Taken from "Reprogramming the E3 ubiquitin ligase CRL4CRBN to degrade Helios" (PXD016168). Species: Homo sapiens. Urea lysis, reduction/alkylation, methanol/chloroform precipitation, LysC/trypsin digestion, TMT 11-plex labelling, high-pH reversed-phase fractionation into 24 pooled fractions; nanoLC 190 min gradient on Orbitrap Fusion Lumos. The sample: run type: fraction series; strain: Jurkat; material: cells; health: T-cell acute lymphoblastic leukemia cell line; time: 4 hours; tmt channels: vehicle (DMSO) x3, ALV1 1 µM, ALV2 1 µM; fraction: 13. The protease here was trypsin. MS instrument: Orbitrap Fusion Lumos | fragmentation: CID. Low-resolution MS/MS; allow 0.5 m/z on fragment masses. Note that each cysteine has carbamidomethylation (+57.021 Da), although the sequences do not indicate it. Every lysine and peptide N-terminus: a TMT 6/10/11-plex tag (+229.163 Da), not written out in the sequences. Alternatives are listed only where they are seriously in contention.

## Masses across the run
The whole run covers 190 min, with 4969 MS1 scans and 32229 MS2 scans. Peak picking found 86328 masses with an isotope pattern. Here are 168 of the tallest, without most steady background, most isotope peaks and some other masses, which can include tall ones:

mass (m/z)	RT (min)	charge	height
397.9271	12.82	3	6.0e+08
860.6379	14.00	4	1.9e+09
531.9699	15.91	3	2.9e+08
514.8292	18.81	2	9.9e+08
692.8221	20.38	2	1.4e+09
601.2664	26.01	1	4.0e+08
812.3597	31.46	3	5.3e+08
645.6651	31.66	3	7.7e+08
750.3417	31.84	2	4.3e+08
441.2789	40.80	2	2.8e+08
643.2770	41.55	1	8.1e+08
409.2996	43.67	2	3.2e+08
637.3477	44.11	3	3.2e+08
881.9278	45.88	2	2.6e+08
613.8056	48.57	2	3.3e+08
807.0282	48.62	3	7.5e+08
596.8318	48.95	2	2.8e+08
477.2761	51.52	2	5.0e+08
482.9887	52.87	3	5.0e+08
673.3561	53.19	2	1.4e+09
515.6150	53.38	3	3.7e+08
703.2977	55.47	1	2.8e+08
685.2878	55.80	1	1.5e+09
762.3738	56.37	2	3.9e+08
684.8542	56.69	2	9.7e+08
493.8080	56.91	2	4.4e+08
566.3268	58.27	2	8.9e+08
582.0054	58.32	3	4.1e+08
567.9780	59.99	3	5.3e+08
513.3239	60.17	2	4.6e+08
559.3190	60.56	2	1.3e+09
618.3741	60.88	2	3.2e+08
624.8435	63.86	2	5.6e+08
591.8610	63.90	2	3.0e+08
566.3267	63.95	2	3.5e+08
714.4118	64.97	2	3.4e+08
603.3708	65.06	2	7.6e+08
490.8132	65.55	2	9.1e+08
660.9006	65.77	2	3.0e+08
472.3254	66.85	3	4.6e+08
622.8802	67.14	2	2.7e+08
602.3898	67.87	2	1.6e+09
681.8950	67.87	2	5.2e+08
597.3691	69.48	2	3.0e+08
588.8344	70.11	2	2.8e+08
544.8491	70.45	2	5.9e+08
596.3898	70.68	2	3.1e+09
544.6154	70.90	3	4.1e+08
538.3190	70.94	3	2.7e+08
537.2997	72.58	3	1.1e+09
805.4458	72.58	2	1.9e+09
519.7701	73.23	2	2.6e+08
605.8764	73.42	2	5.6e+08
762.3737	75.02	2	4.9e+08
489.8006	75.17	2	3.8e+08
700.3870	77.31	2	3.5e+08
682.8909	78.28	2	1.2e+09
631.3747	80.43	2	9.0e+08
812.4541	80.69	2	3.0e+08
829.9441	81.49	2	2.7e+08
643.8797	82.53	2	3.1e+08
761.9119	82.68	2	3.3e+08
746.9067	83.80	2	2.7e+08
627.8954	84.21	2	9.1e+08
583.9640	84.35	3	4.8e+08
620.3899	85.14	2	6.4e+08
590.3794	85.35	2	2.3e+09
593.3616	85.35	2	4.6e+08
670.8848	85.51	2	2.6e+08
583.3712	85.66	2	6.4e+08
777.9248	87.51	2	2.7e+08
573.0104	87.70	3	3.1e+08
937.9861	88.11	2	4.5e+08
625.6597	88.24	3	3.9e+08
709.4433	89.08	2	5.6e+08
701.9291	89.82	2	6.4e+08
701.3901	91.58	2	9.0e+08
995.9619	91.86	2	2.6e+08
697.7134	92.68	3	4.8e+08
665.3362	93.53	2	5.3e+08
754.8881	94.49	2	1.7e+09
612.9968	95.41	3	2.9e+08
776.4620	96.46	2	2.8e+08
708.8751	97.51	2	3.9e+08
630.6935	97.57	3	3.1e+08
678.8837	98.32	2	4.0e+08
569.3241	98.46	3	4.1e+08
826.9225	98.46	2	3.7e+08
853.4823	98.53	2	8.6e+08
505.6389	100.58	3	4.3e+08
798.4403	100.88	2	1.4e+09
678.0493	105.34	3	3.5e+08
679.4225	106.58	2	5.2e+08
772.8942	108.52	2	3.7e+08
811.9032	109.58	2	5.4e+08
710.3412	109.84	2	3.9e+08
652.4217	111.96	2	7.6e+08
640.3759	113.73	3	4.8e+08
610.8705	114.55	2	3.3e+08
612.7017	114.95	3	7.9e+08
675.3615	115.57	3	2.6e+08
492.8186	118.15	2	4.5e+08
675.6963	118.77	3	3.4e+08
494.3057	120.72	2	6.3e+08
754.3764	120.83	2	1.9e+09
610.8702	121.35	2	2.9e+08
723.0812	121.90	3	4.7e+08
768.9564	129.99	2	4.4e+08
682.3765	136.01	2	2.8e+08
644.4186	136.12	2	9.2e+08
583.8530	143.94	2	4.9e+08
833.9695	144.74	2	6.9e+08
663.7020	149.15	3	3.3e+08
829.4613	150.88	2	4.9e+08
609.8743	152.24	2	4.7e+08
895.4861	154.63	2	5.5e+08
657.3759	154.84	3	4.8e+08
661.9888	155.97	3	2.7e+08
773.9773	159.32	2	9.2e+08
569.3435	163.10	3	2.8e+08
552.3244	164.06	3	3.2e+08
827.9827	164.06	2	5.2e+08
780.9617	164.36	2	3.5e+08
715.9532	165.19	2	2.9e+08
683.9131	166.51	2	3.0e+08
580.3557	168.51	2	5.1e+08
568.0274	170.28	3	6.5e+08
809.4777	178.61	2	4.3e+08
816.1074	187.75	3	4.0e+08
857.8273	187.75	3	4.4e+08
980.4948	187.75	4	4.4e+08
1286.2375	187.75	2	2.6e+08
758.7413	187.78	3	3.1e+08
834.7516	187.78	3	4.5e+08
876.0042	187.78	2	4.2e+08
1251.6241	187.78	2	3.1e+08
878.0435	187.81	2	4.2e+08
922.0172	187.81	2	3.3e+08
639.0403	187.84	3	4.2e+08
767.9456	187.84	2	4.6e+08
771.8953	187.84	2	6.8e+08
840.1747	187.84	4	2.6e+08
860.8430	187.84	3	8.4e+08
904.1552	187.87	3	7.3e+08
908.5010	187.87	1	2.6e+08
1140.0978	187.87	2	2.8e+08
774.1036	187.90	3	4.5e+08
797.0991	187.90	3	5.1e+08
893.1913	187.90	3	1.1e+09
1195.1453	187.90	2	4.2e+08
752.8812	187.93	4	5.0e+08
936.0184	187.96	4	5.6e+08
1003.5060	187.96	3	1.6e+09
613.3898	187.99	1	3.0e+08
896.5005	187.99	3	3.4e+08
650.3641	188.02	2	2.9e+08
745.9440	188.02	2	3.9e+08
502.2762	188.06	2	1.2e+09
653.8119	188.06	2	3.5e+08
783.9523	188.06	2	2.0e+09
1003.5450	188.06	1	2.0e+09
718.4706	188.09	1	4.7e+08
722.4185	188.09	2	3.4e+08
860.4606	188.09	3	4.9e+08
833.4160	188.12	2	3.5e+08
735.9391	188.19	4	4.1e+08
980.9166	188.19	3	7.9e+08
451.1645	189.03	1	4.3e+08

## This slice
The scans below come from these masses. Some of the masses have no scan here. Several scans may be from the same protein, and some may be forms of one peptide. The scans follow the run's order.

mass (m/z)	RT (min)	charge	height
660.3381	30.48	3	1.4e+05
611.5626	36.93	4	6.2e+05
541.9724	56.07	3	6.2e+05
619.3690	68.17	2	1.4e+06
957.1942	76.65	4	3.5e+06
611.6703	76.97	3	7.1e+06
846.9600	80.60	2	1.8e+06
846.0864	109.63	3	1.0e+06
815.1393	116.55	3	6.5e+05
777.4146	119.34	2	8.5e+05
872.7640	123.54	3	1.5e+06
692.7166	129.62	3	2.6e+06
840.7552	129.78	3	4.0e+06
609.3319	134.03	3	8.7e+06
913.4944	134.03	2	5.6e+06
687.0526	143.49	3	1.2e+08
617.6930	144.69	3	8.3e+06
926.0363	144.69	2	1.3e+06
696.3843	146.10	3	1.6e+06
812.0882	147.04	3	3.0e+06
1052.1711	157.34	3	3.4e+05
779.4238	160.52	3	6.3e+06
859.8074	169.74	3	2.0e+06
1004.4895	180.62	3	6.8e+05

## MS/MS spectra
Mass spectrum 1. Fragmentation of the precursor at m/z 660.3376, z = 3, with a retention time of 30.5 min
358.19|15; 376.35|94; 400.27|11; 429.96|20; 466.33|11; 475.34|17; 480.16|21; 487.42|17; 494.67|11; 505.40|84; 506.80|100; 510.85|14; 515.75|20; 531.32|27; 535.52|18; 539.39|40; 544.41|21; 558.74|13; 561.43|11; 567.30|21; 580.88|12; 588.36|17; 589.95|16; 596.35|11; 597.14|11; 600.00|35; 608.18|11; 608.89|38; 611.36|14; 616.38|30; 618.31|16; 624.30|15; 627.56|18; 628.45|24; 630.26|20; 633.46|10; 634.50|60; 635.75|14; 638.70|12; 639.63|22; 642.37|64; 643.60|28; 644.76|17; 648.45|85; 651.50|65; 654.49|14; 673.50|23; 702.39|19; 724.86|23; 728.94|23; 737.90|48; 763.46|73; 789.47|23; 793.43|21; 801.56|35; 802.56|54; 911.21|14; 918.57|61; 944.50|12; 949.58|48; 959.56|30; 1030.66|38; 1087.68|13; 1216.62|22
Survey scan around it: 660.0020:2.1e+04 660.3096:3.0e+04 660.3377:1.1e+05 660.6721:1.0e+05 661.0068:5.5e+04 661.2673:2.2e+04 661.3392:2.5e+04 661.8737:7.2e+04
Labelled peaks: y1 (376.35), y2 (505.40), y3 (634.50), y4 (763.46), y6 (949.58), y6^2+ (475.34), y7^2+ (510.85), y8^2+ (561.43), y9^2+ (589.95), b2 (400.27), b3 (487.42), b4 (616.38), b6 (801.56), b7^2+ (429.96), b8 (959.56), b9 (1030.66), b10 (1087.68), b10^2+ (544.41), b11 (1216.62), b11^2+ (608.89), b13^2+ (737.90), b14^2+ (802.56), b9-H2O^2+ (506.80), b10-H2O^2+ (535.52), b11-H2O^2+ (600.00), b13-H2O^2+ (728.94), b14-H2O^2+ (793.43), b5 or b12^2+ (673.50)
Best candidate: GISEGQGTAGEEEEK 0.99
Protein: Density-regulated protein (DENR, O43583)

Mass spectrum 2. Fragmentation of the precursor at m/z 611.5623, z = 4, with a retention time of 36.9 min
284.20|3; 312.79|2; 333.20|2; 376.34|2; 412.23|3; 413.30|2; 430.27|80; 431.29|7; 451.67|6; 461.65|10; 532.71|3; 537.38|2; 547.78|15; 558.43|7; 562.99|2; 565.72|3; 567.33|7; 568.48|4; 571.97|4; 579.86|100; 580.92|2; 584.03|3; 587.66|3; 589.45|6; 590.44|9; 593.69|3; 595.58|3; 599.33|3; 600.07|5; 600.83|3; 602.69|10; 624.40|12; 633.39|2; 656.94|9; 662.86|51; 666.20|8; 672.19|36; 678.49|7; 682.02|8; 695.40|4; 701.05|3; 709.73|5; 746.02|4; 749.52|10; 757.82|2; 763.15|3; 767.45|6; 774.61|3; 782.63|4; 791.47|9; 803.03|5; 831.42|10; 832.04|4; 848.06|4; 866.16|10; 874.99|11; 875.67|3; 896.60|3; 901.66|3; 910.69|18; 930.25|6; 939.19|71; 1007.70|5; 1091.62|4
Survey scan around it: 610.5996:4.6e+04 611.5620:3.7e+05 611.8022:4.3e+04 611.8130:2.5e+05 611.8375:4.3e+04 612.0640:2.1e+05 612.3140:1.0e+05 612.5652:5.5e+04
Labelled peaks: y3 (333.20), y4 (430.27), y5 (567.33), y6 (624.40), y7 (695.40), y10 (896.60), y16^2+ (791.47), y17^2+ (848.06), b4 (678.49), b5 (749.52), b10^2+ (682.02), b11^2+ (746.02), b12^2+ (774.61), b13^2+ (803.03), b14^2+ (831.42), b16^2+ (910.69), b17^2+ (939.19), b18^2+ (1007.70), b18^3+ (672.19), b15-H2O^2+ (866.16), y4 isotope (431.29)
Best candidate: IYTAALNDRDQGGGSAGHPASR 0.99
Protein: E3 ubiquitin-protein ligase MYCBP2 (MYCBP2, O75592)

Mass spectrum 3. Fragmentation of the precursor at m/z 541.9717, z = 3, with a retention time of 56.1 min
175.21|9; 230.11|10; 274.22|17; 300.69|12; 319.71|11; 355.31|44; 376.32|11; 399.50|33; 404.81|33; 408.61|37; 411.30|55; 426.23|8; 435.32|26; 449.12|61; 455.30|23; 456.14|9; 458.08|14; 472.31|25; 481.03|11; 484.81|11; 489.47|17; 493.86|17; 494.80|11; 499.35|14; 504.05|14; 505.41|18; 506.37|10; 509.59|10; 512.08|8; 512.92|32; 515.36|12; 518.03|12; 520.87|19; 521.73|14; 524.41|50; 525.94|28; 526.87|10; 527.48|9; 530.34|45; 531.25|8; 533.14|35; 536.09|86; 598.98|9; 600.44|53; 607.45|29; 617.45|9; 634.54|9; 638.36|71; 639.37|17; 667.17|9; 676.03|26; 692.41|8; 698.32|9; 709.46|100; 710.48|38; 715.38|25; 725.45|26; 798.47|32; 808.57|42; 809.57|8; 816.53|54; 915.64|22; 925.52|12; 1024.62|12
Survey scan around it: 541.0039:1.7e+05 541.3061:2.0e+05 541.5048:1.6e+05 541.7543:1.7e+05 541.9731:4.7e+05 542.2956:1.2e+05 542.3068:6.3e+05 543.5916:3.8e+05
Labelled peaks: y1 (175.21), y2 (274.22), y3 (411.30), y4 (524.41), y5 (638.36), y5^2+ (319.71), y6 (709.46), y6^2+ (355.31), y7 (808.57), y7^2+ (404.81), y8^2+ (455.30), y9 (1024.62), y9^2+ (512.92), b2 (472.31), b3 (600.44), b4 (715.38), b5 (816.53), b6 (915.64), b7^2+ (493.86), b9^2+ (607.45), b10^2+ (676.03), b11^2+ (725.45), y6-NH3 (692.41), b5-H2O (798.47), b7-H2O^2+ (484.81), p-H2O^3+ (536.09), y5 isotope (639.37), y6 isotope (710.48), y7 isotope (809.57)
Best candidate: ELQN(deam)TVANLHVR 0.99
Protein: Secretory carrier-associated membrane protein 2 (SCAMP2, O15127)

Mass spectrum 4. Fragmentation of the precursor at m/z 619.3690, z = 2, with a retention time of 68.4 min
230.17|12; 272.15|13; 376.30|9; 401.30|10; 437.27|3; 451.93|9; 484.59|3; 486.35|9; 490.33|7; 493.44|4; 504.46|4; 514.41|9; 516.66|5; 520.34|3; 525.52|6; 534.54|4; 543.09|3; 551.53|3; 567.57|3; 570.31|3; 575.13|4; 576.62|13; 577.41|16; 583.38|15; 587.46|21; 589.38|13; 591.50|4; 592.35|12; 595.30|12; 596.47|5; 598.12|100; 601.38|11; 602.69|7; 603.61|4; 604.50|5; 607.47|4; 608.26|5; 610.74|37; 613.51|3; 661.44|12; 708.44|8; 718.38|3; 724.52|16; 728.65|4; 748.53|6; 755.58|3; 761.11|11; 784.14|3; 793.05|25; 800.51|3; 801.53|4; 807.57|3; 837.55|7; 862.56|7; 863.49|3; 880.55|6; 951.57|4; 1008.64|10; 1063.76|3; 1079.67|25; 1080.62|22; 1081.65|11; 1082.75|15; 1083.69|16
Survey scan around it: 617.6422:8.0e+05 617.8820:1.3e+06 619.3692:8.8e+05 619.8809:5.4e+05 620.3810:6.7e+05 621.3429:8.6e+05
Labelled peaks: y1 (376.30), y2 (490.33), y3 (577.41), y4 (724.52), y5 (837.55), y6 (951.57), b2 (401.30), b3 (514.41), b4 (661.44), b5 (748.53), b6 (862.56), a3 (486.35), p-H2O^2+ (610.74), b6 isotope (863.49)
Best candidate: GNLFSNK 0.99
Protein: DIS3-like exonuclease 1 (DIS3L, Q8TF46)

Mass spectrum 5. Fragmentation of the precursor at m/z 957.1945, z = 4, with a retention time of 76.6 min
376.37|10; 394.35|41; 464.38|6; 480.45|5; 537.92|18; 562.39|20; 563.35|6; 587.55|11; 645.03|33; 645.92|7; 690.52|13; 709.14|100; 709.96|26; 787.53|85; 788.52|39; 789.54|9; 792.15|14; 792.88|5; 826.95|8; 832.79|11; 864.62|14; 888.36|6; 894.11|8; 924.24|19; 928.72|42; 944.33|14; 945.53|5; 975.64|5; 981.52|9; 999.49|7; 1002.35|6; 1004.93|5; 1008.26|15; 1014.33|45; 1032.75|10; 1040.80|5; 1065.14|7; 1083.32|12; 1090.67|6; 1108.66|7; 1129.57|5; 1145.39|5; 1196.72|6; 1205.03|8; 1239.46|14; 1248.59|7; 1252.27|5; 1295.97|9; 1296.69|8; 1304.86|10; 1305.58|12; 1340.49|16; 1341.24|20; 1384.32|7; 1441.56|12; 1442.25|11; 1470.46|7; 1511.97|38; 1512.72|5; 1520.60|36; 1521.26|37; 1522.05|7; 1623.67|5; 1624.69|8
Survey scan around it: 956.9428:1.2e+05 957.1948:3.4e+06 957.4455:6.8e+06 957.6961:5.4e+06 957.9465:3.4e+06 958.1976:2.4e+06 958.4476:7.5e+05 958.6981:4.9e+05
Labelled peaks: y1 (376.37), y3 (562.39), y4 (690.52), y5 (787.53), y5^2+ (394.35), y17^2+ (981.52), b6^2+ (480.45), b7^2+ (537.92), b8^2+ (587.55), b9^2+ (645.03), b10^2+ (709.14), b16^2+ (1032.75), b21^2+ (1304.86), b22^2+ (1340.49), b24^2+ (1441.56), b26^2+ (1520.60), y9-H2O (1129.57), b12-H3PO4^2+ (792.15), b20-H2O^2+ or b20-NH3^2+ (1239.46), y3 isotope (563.35), y5 isotope (788.52)
Best candidate: REESPMDVDQPS(ph)PSAQDTQSIASDGTPQGEK 0.75 / REESPMDVDQPSPS(ph)AQDTQSIASDGTPQGEK 0.15 / REESPMDVDQPSPSAQDTQS(ph)IASDGTPQGEK 0.05
The fragments leave the site open.
Protein: E3 ubiquitin-protein ligase HUWE1 (HUWE1, Q7Z6Z7)

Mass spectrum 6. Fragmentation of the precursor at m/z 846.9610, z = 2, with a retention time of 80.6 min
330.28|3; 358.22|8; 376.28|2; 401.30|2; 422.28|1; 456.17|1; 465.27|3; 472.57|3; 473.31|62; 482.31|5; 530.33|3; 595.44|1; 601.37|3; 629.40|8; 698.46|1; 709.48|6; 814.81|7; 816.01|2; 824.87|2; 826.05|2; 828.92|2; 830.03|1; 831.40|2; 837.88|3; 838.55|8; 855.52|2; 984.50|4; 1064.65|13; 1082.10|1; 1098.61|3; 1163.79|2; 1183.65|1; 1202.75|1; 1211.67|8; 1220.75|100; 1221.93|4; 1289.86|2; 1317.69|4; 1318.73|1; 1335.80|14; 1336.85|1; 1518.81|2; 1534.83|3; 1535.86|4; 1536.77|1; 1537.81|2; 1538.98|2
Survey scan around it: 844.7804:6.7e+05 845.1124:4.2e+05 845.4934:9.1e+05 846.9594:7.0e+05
Labelled peaks: no assignments
Best candidate: none found

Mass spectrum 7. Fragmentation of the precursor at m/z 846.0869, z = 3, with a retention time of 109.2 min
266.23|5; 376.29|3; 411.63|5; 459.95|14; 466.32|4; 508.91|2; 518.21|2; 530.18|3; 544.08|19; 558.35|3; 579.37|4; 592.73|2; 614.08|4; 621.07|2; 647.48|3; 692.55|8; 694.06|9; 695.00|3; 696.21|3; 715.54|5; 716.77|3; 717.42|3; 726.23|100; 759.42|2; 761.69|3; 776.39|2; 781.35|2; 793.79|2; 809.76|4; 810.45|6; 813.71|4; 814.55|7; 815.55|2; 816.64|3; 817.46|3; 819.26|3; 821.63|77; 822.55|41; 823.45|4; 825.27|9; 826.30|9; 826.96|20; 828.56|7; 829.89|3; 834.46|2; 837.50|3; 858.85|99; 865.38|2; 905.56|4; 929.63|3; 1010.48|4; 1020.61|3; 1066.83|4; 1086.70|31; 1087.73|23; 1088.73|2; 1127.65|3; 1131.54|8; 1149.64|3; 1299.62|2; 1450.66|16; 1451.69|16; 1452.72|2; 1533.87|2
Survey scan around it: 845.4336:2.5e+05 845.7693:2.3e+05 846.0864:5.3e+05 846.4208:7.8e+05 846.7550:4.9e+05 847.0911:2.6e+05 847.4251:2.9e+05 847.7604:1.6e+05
Labelled peaks: y4 (518.21), y5 (647.48), y6 (776.39), y7 (905.56), y8 (1020.61), y9 (1149.64), y12 (1450.66), y12^2+ (726.23), y15^2+ (858.85), b2 (466.32), b3 (579.37), b4 (692.55), b5 (821.63), b6^2+ (459.95), b8 (1086.70), b8^2+ (544.08), b10^2+ (621.07), b13^2+ (816.64), y9-H2O or b18^2+ (1131.54), b5 isotope (822.55), b8 isotope (1087.73), y12 isotope (1451.69)
Best candidate: VHLLEPPAPGM(ox)EDEEELETR 0.99
Protein: BLOC-2 complex member HPS6 (HPS6, Q86YV9)

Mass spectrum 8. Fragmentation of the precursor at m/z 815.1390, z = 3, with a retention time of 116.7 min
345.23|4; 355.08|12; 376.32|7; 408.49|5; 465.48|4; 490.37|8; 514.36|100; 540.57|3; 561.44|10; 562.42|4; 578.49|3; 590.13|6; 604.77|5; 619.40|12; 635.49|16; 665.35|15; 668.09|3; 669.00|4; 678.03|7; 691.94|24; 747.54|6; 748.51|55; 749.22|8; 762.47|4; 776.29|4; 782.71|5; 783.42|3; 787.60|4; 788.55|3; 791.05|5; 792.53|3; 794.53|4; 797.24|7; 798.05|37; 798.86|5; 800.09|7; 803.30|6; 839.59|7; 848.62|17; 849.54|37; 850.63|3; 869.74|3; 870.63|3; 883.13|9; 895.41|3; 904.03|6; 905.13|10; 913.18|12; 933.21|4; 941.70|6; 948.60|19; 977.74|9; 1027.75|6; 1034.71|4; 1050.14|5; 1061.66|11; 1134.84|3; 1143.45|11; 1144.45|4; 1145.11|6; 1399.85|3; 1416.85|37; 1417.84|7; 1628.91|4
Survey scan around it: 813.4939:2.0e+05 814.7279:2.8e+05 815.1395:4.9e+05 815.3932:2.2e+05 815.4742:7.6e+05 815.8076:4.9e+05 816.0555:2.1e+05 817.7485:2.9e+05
Labelled peaks: y1 (376.32), y2 (490.37), y3 (619.40), y5 (849.54), y6 (948.60), y7 (1061.66), y11 (1416.85), y13 (1628.91), y15^2+ (1050.14), b1 (345.23), b3^2+ (408.49), b5 (1027.75), b5^2+ (514.36), b7^2+ (578.49), b8^2+ (635.49), b9^2+ (691.94), b11^2+ (798.05), b12^2+ (848.62), b13^2+ (913.18), b14^2+ (977.74), b15^2+ (1034.71), y11-NH3 (1399.85), b12-H2O^2+ (839.59), b13-H2O^2+ (904.03), a3 (787.60), y4 or b10^2+ (748.51), y5 isotope (850.63), y11 isotope (1417.84)
Best candidate: DLKPN(deam)GANILVTEENK 0.98
Protein: E3 ubiquitin-protein ligase HUWE1 (HUWE1, Q7Z6Z7)

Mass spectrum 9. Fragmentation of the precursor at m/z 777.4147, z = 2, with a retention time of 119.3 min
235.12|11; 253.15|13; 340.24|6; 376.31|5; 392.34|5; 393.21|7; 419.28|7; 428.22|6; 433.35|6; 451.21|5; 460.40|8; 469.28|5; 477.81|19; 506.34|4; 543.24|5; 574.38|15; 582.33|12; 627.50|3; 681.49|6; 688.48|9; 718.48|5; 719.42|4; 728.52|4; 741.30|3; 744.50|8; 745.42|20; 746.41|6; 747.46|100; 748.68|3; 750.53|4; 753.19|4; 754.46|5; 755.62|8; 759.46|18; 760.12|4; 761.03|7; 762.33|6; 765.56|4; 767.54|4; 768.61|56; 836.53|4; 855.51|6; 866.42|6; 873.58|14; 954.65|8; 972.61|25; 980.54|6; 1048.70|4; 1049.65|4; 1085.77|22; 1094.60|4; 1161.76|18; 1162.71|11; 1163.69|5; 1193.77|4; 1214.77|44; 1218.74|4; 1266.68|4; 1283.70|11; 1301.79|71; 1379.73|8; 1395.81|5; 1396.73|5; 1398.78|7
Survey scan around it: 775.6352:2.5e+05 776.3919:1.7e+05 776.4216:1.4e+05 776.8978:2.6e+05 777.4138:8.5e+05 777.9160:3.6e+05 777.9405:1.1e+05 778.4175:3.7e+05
Labelled peaks: y2 (253.15), y3 (340.24), y4 (469.28), y5 (582.33), y6 (681.49), y9 (980.54), y10 (1094.60), y11 (1193.77), b2 (460.40), b3 (574.38), b6 (873.58), b7 (972.61), b8 (1085.77), b9 (1214.77), b10 (1301.79), b11 (1398.78), y2-H2O (235.12), y4-H2O (451.21), b5-H2O (754.46), b5-NH3 (755.62), b6-H2O (855.51), b7-H2O (954.65), b10-H2O (1283.70), a5 (744.50), p-H2O^2+ (768.61)
Best candidate: MVNPTTVLESPH 0.99
Protein: E3 ubiquitin-protein ligase HUWE1 (HUWE1, Q7Z6Z7)

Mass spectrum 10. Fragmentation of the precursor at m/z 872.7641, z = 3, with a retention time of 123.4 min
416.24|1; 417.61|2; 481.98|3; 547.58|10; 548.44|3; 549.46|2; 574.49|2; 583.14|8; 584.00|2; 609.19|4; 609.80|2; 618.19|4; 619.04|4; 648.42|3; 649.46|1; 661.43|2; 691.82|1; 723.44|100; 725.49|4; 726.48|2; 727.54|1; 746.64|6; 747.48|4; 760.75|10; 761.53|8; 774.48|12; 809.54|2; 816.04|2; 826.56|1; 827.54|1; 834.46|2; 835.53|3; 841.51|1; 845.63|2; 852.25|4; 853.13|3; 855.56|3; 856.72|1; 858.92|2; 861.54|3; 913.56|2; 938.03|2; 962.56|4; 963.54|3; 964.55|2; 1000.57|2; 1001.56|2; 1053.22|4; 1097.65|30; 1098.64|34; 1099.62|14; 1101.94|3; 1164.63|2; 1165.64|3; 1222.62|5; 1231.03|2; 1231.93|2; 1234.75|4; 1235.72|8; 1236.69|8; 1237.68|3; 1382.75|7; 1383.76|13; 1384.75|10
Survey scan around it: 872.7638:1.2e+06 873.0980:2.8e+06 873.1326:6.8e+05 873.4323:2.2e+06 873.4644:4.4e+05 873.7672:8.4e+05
Labelled peaks: y6 (725.49), y7 (826.56), y9 (1000.57), y10 (1097.65), y11 (1234.75), b4 (648.42), b6 (834.46), b7 (962.56), b9 (1164.63), b10 (1235.72), b11 (1382.75), b12^2+ (760.75), b8^2+ or b3 (547.58), b4 isotope (649.46), y6 isotope (726.48)
Best candidate: SVMTGEQMAAFHPSSTPNPLER 0.99
Protein: Rho GTPase-activating protein 25 (ARHGAP25, P42331)

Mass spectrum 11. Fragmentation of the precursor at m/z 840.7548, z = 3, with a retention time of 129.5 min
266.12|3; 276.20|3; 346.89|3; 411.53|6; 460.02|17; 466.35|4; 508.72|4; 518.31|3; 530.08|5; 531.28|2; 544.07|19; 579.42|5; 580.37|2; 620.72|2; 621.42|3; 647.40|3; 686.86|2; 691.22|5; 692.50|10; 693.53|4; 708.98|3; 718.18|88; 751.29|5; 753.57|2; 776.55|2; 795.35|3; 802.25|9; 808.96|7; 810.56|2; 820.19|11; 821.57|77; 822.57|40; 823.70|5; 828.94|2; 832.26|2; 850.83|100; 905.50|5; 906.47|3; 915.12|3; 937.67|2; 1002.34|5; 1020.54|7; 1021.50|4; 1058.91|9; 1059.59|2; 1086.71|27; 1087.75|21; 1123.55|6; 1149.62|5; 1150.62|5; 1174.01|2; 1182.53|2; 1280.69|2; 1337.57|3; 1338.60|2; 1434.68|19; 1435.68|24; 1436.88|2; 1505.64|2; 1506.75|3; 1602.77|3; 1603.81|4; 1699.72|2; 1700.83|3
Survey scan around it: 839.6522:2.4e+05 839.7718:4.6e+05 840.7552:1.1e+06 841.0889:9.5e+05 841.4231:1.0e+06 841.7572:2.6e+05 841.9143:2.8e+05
Against scan 7, this peptide measures about 16.00 Da lighter. The peaks in common include scan 7's b8, b8^2+, y4, y5, y6, y7, y8 and y9. Shifted by that mass, divided by the ion's charge: that scan's y12 to 1434.68, y12^2+ to 718.18, y15^2+ to 850.83.
Labelled peaks: y2 (276.20), y4 (518.31), y5 (647.40), y6 (776.55), y7 (905.50), y8 (1020.54), y9 (1149.62), y10 (1280.69), y11 (1337.57), y12 (1434.68), y12^2+ (718.18), y13 (1505.64), y13^2+ (753.57), y14 (1602.77), y14^2+ (802.25), y15 (1699.72), y15^2+ (850.83), y16^2+ (915.12), b2 (466.35), b3 (579.42), b4 (692.50), b4^2+ (346.89), b5 (821.57), b5^2+ (411.53), b6^2+ (460.02), b8 (1086.71), b8^2+ (544.07), b15^2+ (937.67), b17^2+ (1058.91), y12-H2O^2+ (708.98), b3 isotope (580.37), b4 isotope (693.53), b5 isotope (822.57), y7 isotope (906.47), y8 isotope (1021.50), b8 isotope (1087.75), y9 isotope (1150.62), y11 isotope (1338.60), y15 isotope (1700.83)
Best candidate: VHLLEPPAPGMEDEEELETR 0.99
Protein: BLOC-2 complex member HPS6 (HPS6, Q86YV9)

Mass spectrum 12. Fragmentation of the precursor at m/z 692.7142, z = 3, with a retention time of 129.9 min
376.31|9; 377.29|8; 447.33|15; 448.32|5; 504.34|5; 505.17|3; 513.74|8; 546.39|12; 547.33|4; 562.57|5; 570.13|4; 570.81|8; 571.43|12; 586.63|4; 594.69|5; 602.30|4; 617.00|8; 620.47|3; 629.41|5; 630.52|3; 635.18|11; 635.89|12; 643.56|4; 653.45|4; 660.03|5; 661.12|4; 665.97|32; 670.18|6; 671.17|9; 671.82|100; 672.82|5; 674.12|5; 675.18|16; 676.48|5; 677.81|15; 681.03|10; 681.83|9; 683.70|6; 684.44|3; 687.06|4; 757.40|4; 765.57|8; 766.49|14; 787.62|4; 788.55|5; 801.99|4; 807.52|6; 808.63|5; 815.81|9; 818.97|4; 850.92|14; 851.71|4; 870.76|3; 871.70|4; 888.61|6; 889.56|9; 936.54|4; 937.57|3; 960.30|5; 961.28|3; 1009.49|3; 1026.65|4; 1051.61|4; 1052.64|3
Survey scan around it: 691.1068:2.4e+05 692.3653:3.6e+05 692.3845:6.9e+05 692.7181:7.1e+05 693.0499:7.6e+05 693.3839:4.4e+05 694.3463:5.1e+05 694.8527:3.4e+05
Labelled peaks: y1 (376.31), y2 (447.33), y3 (546.39), y5 (807.52), y6 (936.54), y7 (1051.61), y12^2+ (801.99), b5 (787.62), b6 (888.61), b8^2+ (570.81), b9^2+ (635.18), b12^2+ (815.81), y4-NH3 (676.48), b13^2+ or y13^2+ (850.92), y2 isotope (448.32), y3 isotope (547.33), y7 isotope (1052.64)
Best candidate: FPSLLTHN(deam)ENM(ox)VAK 0.60 / FPSLLTHNEN(deam)M(ox)VAK 0.10
The fragments leave the site open.
Protein: Large ribosomal subunit protein uL1 (RPL10A, P62906), if the peptide is right

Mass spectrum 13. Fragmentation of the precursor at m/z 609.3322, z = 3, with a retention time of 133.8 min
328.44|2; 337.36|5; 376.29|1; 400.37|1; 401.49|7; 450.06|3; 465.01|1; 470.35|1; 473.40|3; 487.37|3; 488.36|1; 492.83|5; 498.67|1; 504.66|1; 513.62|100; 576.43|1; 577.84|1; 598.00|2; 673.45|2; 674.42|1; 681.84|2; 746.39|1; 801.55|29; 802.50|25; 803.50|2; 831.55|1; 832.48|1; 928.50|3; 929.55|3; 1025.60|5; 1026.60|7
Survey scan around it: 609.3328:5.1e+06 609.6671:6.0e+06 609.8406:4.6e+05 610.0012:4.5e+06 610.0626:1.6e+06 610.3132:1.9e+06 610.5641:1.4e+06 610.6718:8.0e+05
Labelled peaks: y8 (928.50), y9 (1025.60), y9^2+ (513.62), b3 (487.37), b4 (673.45), b4^2+ (337.36), b5 (801.55), b3 isotope (488.36), b4 isotope (674.42)
Best candidate: GLSWQPPPYTPTPR 0.99
Protein: E3 ubiquitin-protein ligase HUWE1 (HUWE1, Q7Z6Z7)

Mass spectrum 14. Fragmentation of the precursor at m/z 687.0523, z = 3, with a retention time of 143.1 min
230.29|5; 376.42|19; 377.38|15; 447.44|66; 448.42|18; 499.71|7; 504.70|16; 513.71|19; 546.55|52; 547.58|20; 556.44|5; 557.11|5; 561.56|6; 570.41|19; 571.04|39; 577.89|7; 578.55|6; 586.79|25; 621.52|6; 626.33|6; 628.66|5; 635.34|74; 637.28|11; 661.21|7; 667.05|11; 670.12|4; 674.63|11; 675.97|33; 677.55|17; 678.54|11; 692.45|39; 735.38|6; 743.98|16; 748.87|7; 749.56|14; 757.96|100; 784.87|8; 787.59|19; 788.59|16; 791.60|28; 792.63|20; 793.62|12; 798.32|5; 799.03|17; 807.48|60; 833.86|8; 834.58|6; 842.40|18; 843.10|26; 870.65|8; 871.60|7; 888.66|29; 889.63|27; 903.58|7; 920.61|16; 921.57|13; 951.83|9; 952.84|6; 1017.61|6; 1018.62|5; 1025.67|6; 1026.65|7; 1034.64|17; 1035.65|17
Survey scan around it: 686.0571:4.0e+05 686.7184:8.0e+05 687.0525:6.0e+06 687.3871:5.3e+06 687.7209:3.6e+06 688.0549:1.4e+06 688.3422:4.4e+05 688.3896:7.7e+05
Labelled peaks: y1 (376.42), y2 (447.44), y3 (546.55), y4 (677.55), y5 (791.60), y6 (920.61), y7 (1034.64), y8^2+ (586.79), y9^2+ (637.28), b4 (674.63), b5 (787.59), b6 (888.66), b7 (1025.67), b7^2+ (513.71), b8^2+ (570.41), b9^2+ (635.34), y6-NH3 (903.58), y7-NH3 (1017.61), b6-H2O (870.65), y13^2+ or b13^2+ (842.40), y2 isotope (448.42), y3 isotope (547.58)
Best candidate: FPSLLTHNENMVAK 0.99
Protein: Large ribosomal subunit protein uL1 (RPL10A, P62906)

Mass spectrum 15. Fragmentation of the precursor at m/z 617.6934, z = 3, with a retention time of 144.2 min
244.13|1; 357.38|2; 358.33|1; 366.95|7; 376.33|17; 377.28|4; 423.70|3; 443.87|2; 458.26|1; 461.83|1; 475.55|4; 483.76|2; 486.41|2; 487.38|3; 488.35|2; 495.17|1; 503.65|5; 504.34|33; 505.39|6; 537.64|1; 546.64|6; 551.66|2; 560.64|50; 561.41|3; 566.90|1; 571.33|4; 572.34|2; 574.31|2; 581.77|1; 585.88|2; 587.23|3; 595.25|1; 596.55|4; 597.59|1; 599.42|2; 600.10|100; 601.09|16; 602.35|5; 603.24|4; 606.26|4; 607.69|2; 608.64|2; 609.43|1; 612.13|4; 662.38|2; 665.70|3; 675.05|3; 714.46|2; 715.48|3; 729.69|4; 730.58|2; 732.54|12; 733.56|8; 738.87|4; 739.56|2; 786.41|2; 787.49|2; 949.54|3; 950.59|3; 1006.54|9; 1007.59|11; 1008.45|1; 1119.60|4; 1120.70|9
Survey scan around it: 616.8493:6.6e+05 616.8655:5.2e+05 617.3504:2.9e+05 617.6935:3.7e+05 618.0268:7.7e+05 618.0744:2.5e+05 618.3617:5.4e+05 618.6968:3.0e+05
Labelled peaks: y1 (376.33), y2 (504.34), y4 (732.54), b3 (571.33), b6 (786.41), b7 (949.54), b8 (1006.54), b9 (1119.60), b9^2+ (560.64), y2-NH3 (487.38), y3-NH3 (602.35), y4-H2O (714.46), y4-NH3 (715.48), y1 isotope (377.28), y2 isotope (505.39)
Best candidate: EVIGTGYGILDQK 0.99
Protein: Protein canopy homolog 3 (CNPY3, Q9BT09)

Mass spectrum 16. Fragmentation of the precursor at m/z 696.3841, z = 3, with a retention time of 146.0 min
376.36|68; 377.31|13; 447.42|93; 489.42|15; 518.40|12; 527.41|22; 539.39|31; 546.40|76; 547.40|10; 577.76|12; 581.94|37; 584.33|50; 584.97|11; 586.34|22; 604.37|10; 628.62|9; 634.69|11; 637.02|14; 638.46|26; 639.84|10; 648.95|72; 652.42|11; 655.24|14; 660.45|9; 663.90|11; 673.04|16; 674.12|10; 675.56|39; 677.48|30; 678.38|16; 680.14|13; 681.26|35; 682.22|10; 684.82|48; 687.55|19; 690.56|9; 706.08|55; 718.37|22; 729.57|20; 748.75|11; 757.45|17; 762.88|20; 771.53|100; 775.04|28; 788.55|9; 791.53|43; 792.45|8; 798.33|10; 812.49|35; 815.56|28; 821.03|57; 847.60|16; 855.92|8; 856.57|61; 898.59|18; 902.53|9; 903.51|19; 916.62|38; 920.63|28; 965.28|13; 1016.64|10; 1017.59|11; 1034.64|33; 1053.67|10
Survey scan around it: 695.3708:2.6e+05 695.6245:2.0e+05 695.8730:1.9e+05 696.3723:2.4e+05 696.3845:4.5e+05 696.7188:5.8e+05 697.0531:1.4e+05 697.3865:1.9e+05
Against scan 14, the neutral mass is about 28.00 Da heavier. The peaks in common include scan 14's y2, y3, y4, y5, y6, y7, y8^2+ and y9^2+. Shifted by that mass, divided by the ion's charge: that scan's b5 to 815.56, b6 to 916.62, b7 to 1053.67, b7^2+ to 527.41, b8^2+ to 584.33.
Labelled peaks: y1 (376.36), y2 (447.42), y3 (546.40), y4 (677.48), y5 (791.53), y6 (920.63), y7 (1034.64), y8^2+ (586.34), y9^2+ (637.02), b5 (815.56), b6 (916.62), b7 (1053.67), b7^2+ (527.41), b8^2+ (584.33), b9^2+ (648.95), b10^2+ (706.08), b11^2+ (771.53), b12^2+ (821.03), y4-NH3 (660.45), y6-H2O (902.53), y6-NH3 (903.51), b6-H2O (898.59), p-H2O^3+ (690.56), y3 isotope (547.40), y4 isotope (678.38), y5 isotope (792.45)
Best candidate: FPS(fo)LLTHNENMVAK 0.80
Protein: Large ribosomal subunit protein uL1 (RPL10A, P62906), if the peptide is right

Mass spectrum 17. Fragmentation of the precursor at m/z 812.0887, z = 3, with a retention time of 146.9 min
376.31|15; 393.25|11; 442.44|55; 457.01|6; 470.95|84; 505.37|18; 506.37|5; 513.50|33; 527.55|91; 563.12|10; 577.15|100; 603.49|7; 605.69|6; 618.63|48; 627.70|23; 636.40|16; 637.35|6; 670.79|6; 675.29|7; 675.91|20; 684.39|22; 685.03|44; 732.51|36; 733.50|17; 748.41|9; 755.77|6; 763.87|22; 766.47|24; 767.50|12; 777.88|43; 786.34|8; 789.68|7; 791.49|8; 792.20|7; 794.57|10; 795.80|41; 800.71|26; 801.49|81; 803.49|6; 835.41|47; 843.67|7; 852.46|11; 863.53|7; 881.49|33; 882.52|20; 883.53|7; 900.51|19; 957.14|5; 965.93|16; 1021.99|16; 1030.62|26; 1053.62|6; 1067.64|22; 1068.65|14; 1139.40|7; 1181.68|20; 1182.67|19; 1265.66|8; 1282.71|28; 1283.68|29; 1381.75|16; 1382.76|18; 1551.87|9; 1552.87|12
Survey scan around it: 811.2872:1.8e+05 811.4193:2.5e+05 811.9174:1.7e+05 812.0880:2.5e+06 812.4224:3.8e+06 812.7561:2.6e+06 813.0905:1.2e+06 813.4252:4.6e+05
Labelled peaks: no assignments
Best candidate: no confident match

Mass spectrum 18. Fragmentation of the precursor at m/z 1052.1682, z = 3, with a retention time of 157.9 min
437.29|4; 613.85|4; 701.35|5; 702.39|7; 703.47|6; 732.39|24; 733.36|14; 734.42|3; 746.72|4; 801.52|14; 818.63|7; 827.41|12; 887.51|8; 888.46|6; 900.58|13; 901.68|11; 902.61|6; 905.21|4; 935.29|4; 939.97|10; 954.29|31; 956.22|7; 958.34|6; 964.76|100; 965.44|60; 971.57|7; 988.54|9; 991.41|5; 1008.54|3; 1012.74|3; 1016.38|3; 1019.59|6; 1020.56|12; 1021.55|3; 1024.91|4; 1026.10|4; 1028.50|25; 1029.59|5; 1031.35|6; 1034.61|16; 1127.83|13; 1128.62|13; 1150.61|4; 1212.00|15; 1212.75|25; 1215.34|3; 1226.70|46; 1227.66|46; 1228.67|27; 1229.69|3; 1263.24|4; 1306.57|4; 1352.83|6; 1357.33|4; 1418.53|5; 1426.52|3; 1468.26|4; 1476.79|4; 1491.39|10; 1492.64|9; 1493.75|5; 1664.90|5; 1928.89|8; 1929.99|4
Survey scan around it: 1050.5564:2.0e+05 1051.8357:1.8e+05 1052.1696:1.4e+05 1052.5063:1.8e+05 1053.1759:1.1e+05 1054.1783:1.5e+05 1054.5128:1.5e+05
Labelled peaks: y5 (701.35), y6 (887.51), y17 (1928.89), y17^2+ (964.76), y21^2+ (1127.83), y23^2+ (1212.00), b5 (732.39), b7 (900.58), b11 (1226.70), b23^2+ (1227.66), b24^2+ (1263.24), a6 (801.52), b5 isotope (733.36), y6 isotope (888.46), y17 isotope (1929.99)
Best candidate: M(ox)GQAVPAPTGAPPGGQ(deam)PDYSAAWAEYYR 0.35 / M(ox)GQAVPAPTGAPPGGQPDYSAAWAEYYR isolated at M+1 0.10
The 1 Da shift has two readings: isotope or deamidation.
Protein: Far upstream element-binding protein 1 (FUBP1, Q96AE4), if the peptide is right

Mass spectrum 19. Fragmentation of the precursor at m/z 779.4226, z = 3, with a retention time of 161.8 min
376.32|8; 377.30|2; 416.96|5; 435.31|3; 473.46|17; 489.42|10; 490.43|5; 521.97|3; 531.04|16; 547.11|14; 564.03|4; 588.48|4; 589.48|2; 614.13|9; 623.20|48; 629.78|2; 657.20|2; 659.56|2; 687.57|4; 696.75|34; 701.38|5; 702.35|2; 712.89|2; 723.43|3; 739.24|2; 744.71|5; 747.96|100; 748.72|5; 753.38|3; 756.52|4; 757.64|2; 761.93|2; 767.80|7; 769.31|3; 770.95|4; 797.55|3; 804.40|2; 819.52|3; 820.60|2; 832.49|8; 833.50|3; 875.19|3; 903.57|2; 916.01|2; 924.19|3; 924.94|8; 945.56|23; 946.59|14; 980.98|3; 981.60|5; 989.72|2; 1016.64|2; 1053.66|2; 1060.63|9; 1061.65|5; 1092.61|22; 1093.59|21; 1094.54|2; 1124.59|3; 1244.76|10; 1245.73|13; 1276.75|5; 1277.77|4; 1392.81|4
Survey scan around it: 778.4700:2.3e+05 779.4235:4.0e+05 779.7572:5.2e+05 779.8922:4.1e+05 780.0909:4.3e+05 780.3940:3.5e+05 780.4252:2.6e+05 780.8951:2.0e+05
Labelled peaks: y1 (376.32), y2 (489.42), y3 (588.48), y4 (659.56), y5 (819.52), y8 (1060.63), y8^2+ (531.04), y10 (1244.76), y10^2+ (623.20), y11^2+ (696.75), b5 (701.38), b6 (832.49), b7 (945.56), b8 (1092.61), b8^2+ (547.11), b10 (1276.75), b17^2+ (980.98), y10-H2O^2+ (614.13), b7^2+ or y7-H2O^2+ (473.46), y1 isotope (377.30), y3 isotope (589.48), b5 isotope (702.35), y5 isotope (820.60), b6 isotope (833.50), y8 isotope (1061.65), b10 isotope (1277.77)
Best candidate: AASQNMIFPSPGSCAVLK 0.99
Protein: E3 ubiquitin-protein ligase MYCBP2 (MYCBP2, O75592)

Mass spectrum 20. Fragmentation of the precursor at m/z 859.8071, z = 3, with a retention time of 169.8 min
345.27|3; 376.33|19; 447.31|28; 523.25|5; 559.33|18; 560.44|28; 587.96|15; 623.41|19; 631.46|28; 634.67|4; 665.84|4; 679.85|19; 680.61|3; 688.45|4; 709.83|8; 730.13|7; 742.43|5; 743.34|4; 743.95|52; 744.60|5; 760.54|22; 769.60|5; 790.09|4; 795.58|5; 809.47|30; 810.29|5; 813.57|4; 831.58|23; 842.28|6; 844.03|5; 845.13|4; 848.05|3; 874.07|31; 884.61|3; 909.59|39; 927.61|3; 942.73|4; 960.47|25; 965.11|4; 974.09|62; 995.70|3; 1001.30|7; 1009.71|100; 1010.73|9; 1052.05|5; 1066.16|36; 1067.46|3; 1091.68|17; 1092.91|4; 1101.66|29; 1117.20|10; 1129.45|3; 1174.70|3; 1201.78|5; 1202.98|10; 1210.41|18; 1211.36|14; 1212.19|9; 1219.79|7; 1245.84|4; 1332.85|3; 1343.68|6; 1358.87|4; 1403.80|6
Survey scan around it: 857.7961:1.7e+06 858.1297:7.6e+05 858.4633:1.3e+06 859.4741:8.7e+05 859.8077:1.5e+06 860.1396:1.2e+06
Labelled peaks: y1 (376.33), y2 (447.31), y3 (560.44), y4 (631.46), y5 (760.54), y6 (831.58), y7 (960.47), y8 (1091.68), y9 (1219.79), y10 (1332.85), y11 (1403.80), y16^2+ (1117.20), b1 (345.27), b3 (559.33), b6 (1174.70), b6^2+ (587.96), b7 (1245.84), b7^2+ (623.41), b8 (1358.87), b8^2+ (679.85), b9^2+ (743.95), b10^2+ (809.47), b11^2+ (874.07), b12^2+ (909.59), b13^2+ (974.09), b14^2+ (1009.71), b15^2+ (1066.16), b16^2+ (1101.66), y5-H2O (742.43), y6-H2O (813.57), b13-H2O^2+ (965.11)
Best candidate: DVDKEEALQMEAEALAK 0.99
Protein: Phosphatidylinositol 4-phosphate 3-kinase C2 domain-containing subunit alpha (PIK3C2A, O00443)

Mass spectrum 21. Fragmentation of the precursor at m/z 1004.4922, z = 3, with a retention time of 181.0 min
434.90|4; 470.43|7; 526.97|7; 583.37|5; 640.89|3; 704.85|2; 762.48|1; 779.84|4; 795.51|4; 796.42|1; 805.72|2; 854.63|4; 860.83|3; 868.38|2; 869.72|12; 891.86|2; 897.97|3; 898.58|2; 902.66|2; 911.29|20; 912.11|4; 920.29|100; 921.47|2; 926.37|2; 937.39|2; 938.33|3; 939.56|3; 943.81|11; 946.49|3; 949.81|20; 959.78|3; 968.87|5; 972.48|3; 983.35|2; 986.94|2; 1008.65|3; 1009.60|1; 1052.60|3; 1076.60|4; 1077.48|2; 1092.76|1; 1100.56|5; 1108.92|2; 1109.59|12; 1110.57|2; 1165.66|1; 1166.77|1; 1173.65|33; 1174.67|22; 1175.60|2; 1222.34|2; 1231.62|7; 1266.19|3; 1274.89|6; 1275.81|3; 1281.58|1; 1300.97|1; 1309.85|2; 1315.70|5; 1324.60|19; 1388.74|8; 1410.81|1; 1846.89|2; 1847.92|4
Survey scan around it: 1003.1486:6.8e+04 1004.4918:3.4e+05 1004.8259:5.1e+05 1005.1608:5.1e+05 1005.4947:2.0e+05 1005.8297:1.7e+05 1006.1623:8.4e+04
Labelled peaks: y7 (795.51), y10 (1076.60), y11 (1173.65), y17 (1846.89), b5^2+ (434.90), b6^2+ (470.43), b7 (1052.60), b7^2+ (526.97), b8 (1165.66), b9^2+ (640.89), b10^2+ (704.85), b12^2+ (805.72), b13^2+ (869.72), b14^2+ (920.29), b15^2+ (968.87), b22^2+ (1324.60), b14-H2O^2+ (911.29), y7 isotope (796.42), y10 isotope (1077.48), y11 isotope (1174.67)
Best candidate: HEDEQALLDQNSQTPPPSPFSVQAF 0.99
Protein: E3 ubiquitin-protein ligase MYCBP2 (MYCBP2, O75592)

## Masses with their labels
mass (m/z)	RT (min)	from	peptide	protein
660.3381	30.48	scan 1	GISEGQGTAGEEEEK	DENR
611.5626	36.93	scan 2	IYTAALNDRDQGGGSAGHPASR	MYCBP2
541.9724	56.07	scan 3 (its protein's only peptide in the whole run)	ELQN(deam)TVANLHVR	SCAMP2 (rests on one peptide)
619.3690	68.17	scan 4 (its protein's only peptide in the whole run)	GNLFSNK	DIS3L (rests on one peptide)
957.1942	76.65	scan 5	REESPMDVDQPS(ph)PSAQDTQSIASDGTPQGEK (site uncertain)	HUWE1
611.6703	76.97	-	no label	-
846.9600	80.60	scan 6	no label	-
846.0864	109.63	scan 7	VHLLEPPAPGM(ox)EDEEELETR	HPS6
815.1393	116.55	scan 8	DLKPN(deam)GANILVTEENK	HUWE1
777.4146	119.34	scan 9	MVNPTTVLESPH	HUWE1
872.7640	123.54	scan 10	SVMTGEQMAAFHPSSTPNPLER	ARHGAP25
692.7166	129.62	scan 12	FPSLLTHN(deam)ENM(ox)VAK (uncertain)	RPL10A, if the peptide is right
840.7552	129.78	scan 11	VHLLEPPAPGMEDEEELETR	HPS6
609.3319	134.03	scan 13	GLSWQPPPYTPTPR	HUWE1
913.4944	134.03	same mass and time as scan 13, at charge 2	GLSWQPPPYTPTPR	HUWE1
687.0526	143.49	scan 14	FPSLLTHNENMVAK	RPL10A
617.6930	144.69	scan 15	EVIGTGYGILDQK	CNPY3
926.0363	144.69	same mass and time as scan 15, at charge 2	EVIGTGYGILDQK	CNPY3
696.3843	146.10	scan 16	FPS(fo)LLTHNENMVAK (uncertain)	RPL10A, if the peptide is right
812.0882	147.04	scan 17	no label	-
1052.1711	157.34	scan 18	M(ox)GQAVPAPTGAPPGGQ(deam)PDYSAAWAEYYR (only a guess)	FUBP1, if the peptide is right
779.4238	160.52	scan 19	AASQNMIFPSPGSCAVLK	MYCBP2
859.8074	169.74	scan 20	DVDKEEALQMEAEALAK	PIK3C2A
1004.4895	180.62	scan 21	HEDEQALLDQNSQTPPPSPFSVQAF	MYCBP2

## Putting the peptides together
- Scans 2, 19 and 21: 3 peptides of E3 ubiquitin-protein ligase MYCBP2 (MYCBP2, O75592). These scans cover residues 80-101, 2670-2694 and 3177-3194 of its 4678 residues.
- Scans 5, 8, 9 and 13: 4 peptides of E3 ubiquitin-protein ligase HUWE1 (HUWE1, Q7Z6Z7). These scans cover residues 1112-1125, 1209-1220, 3805-3835 and 4188-4203 of its 4374 residues.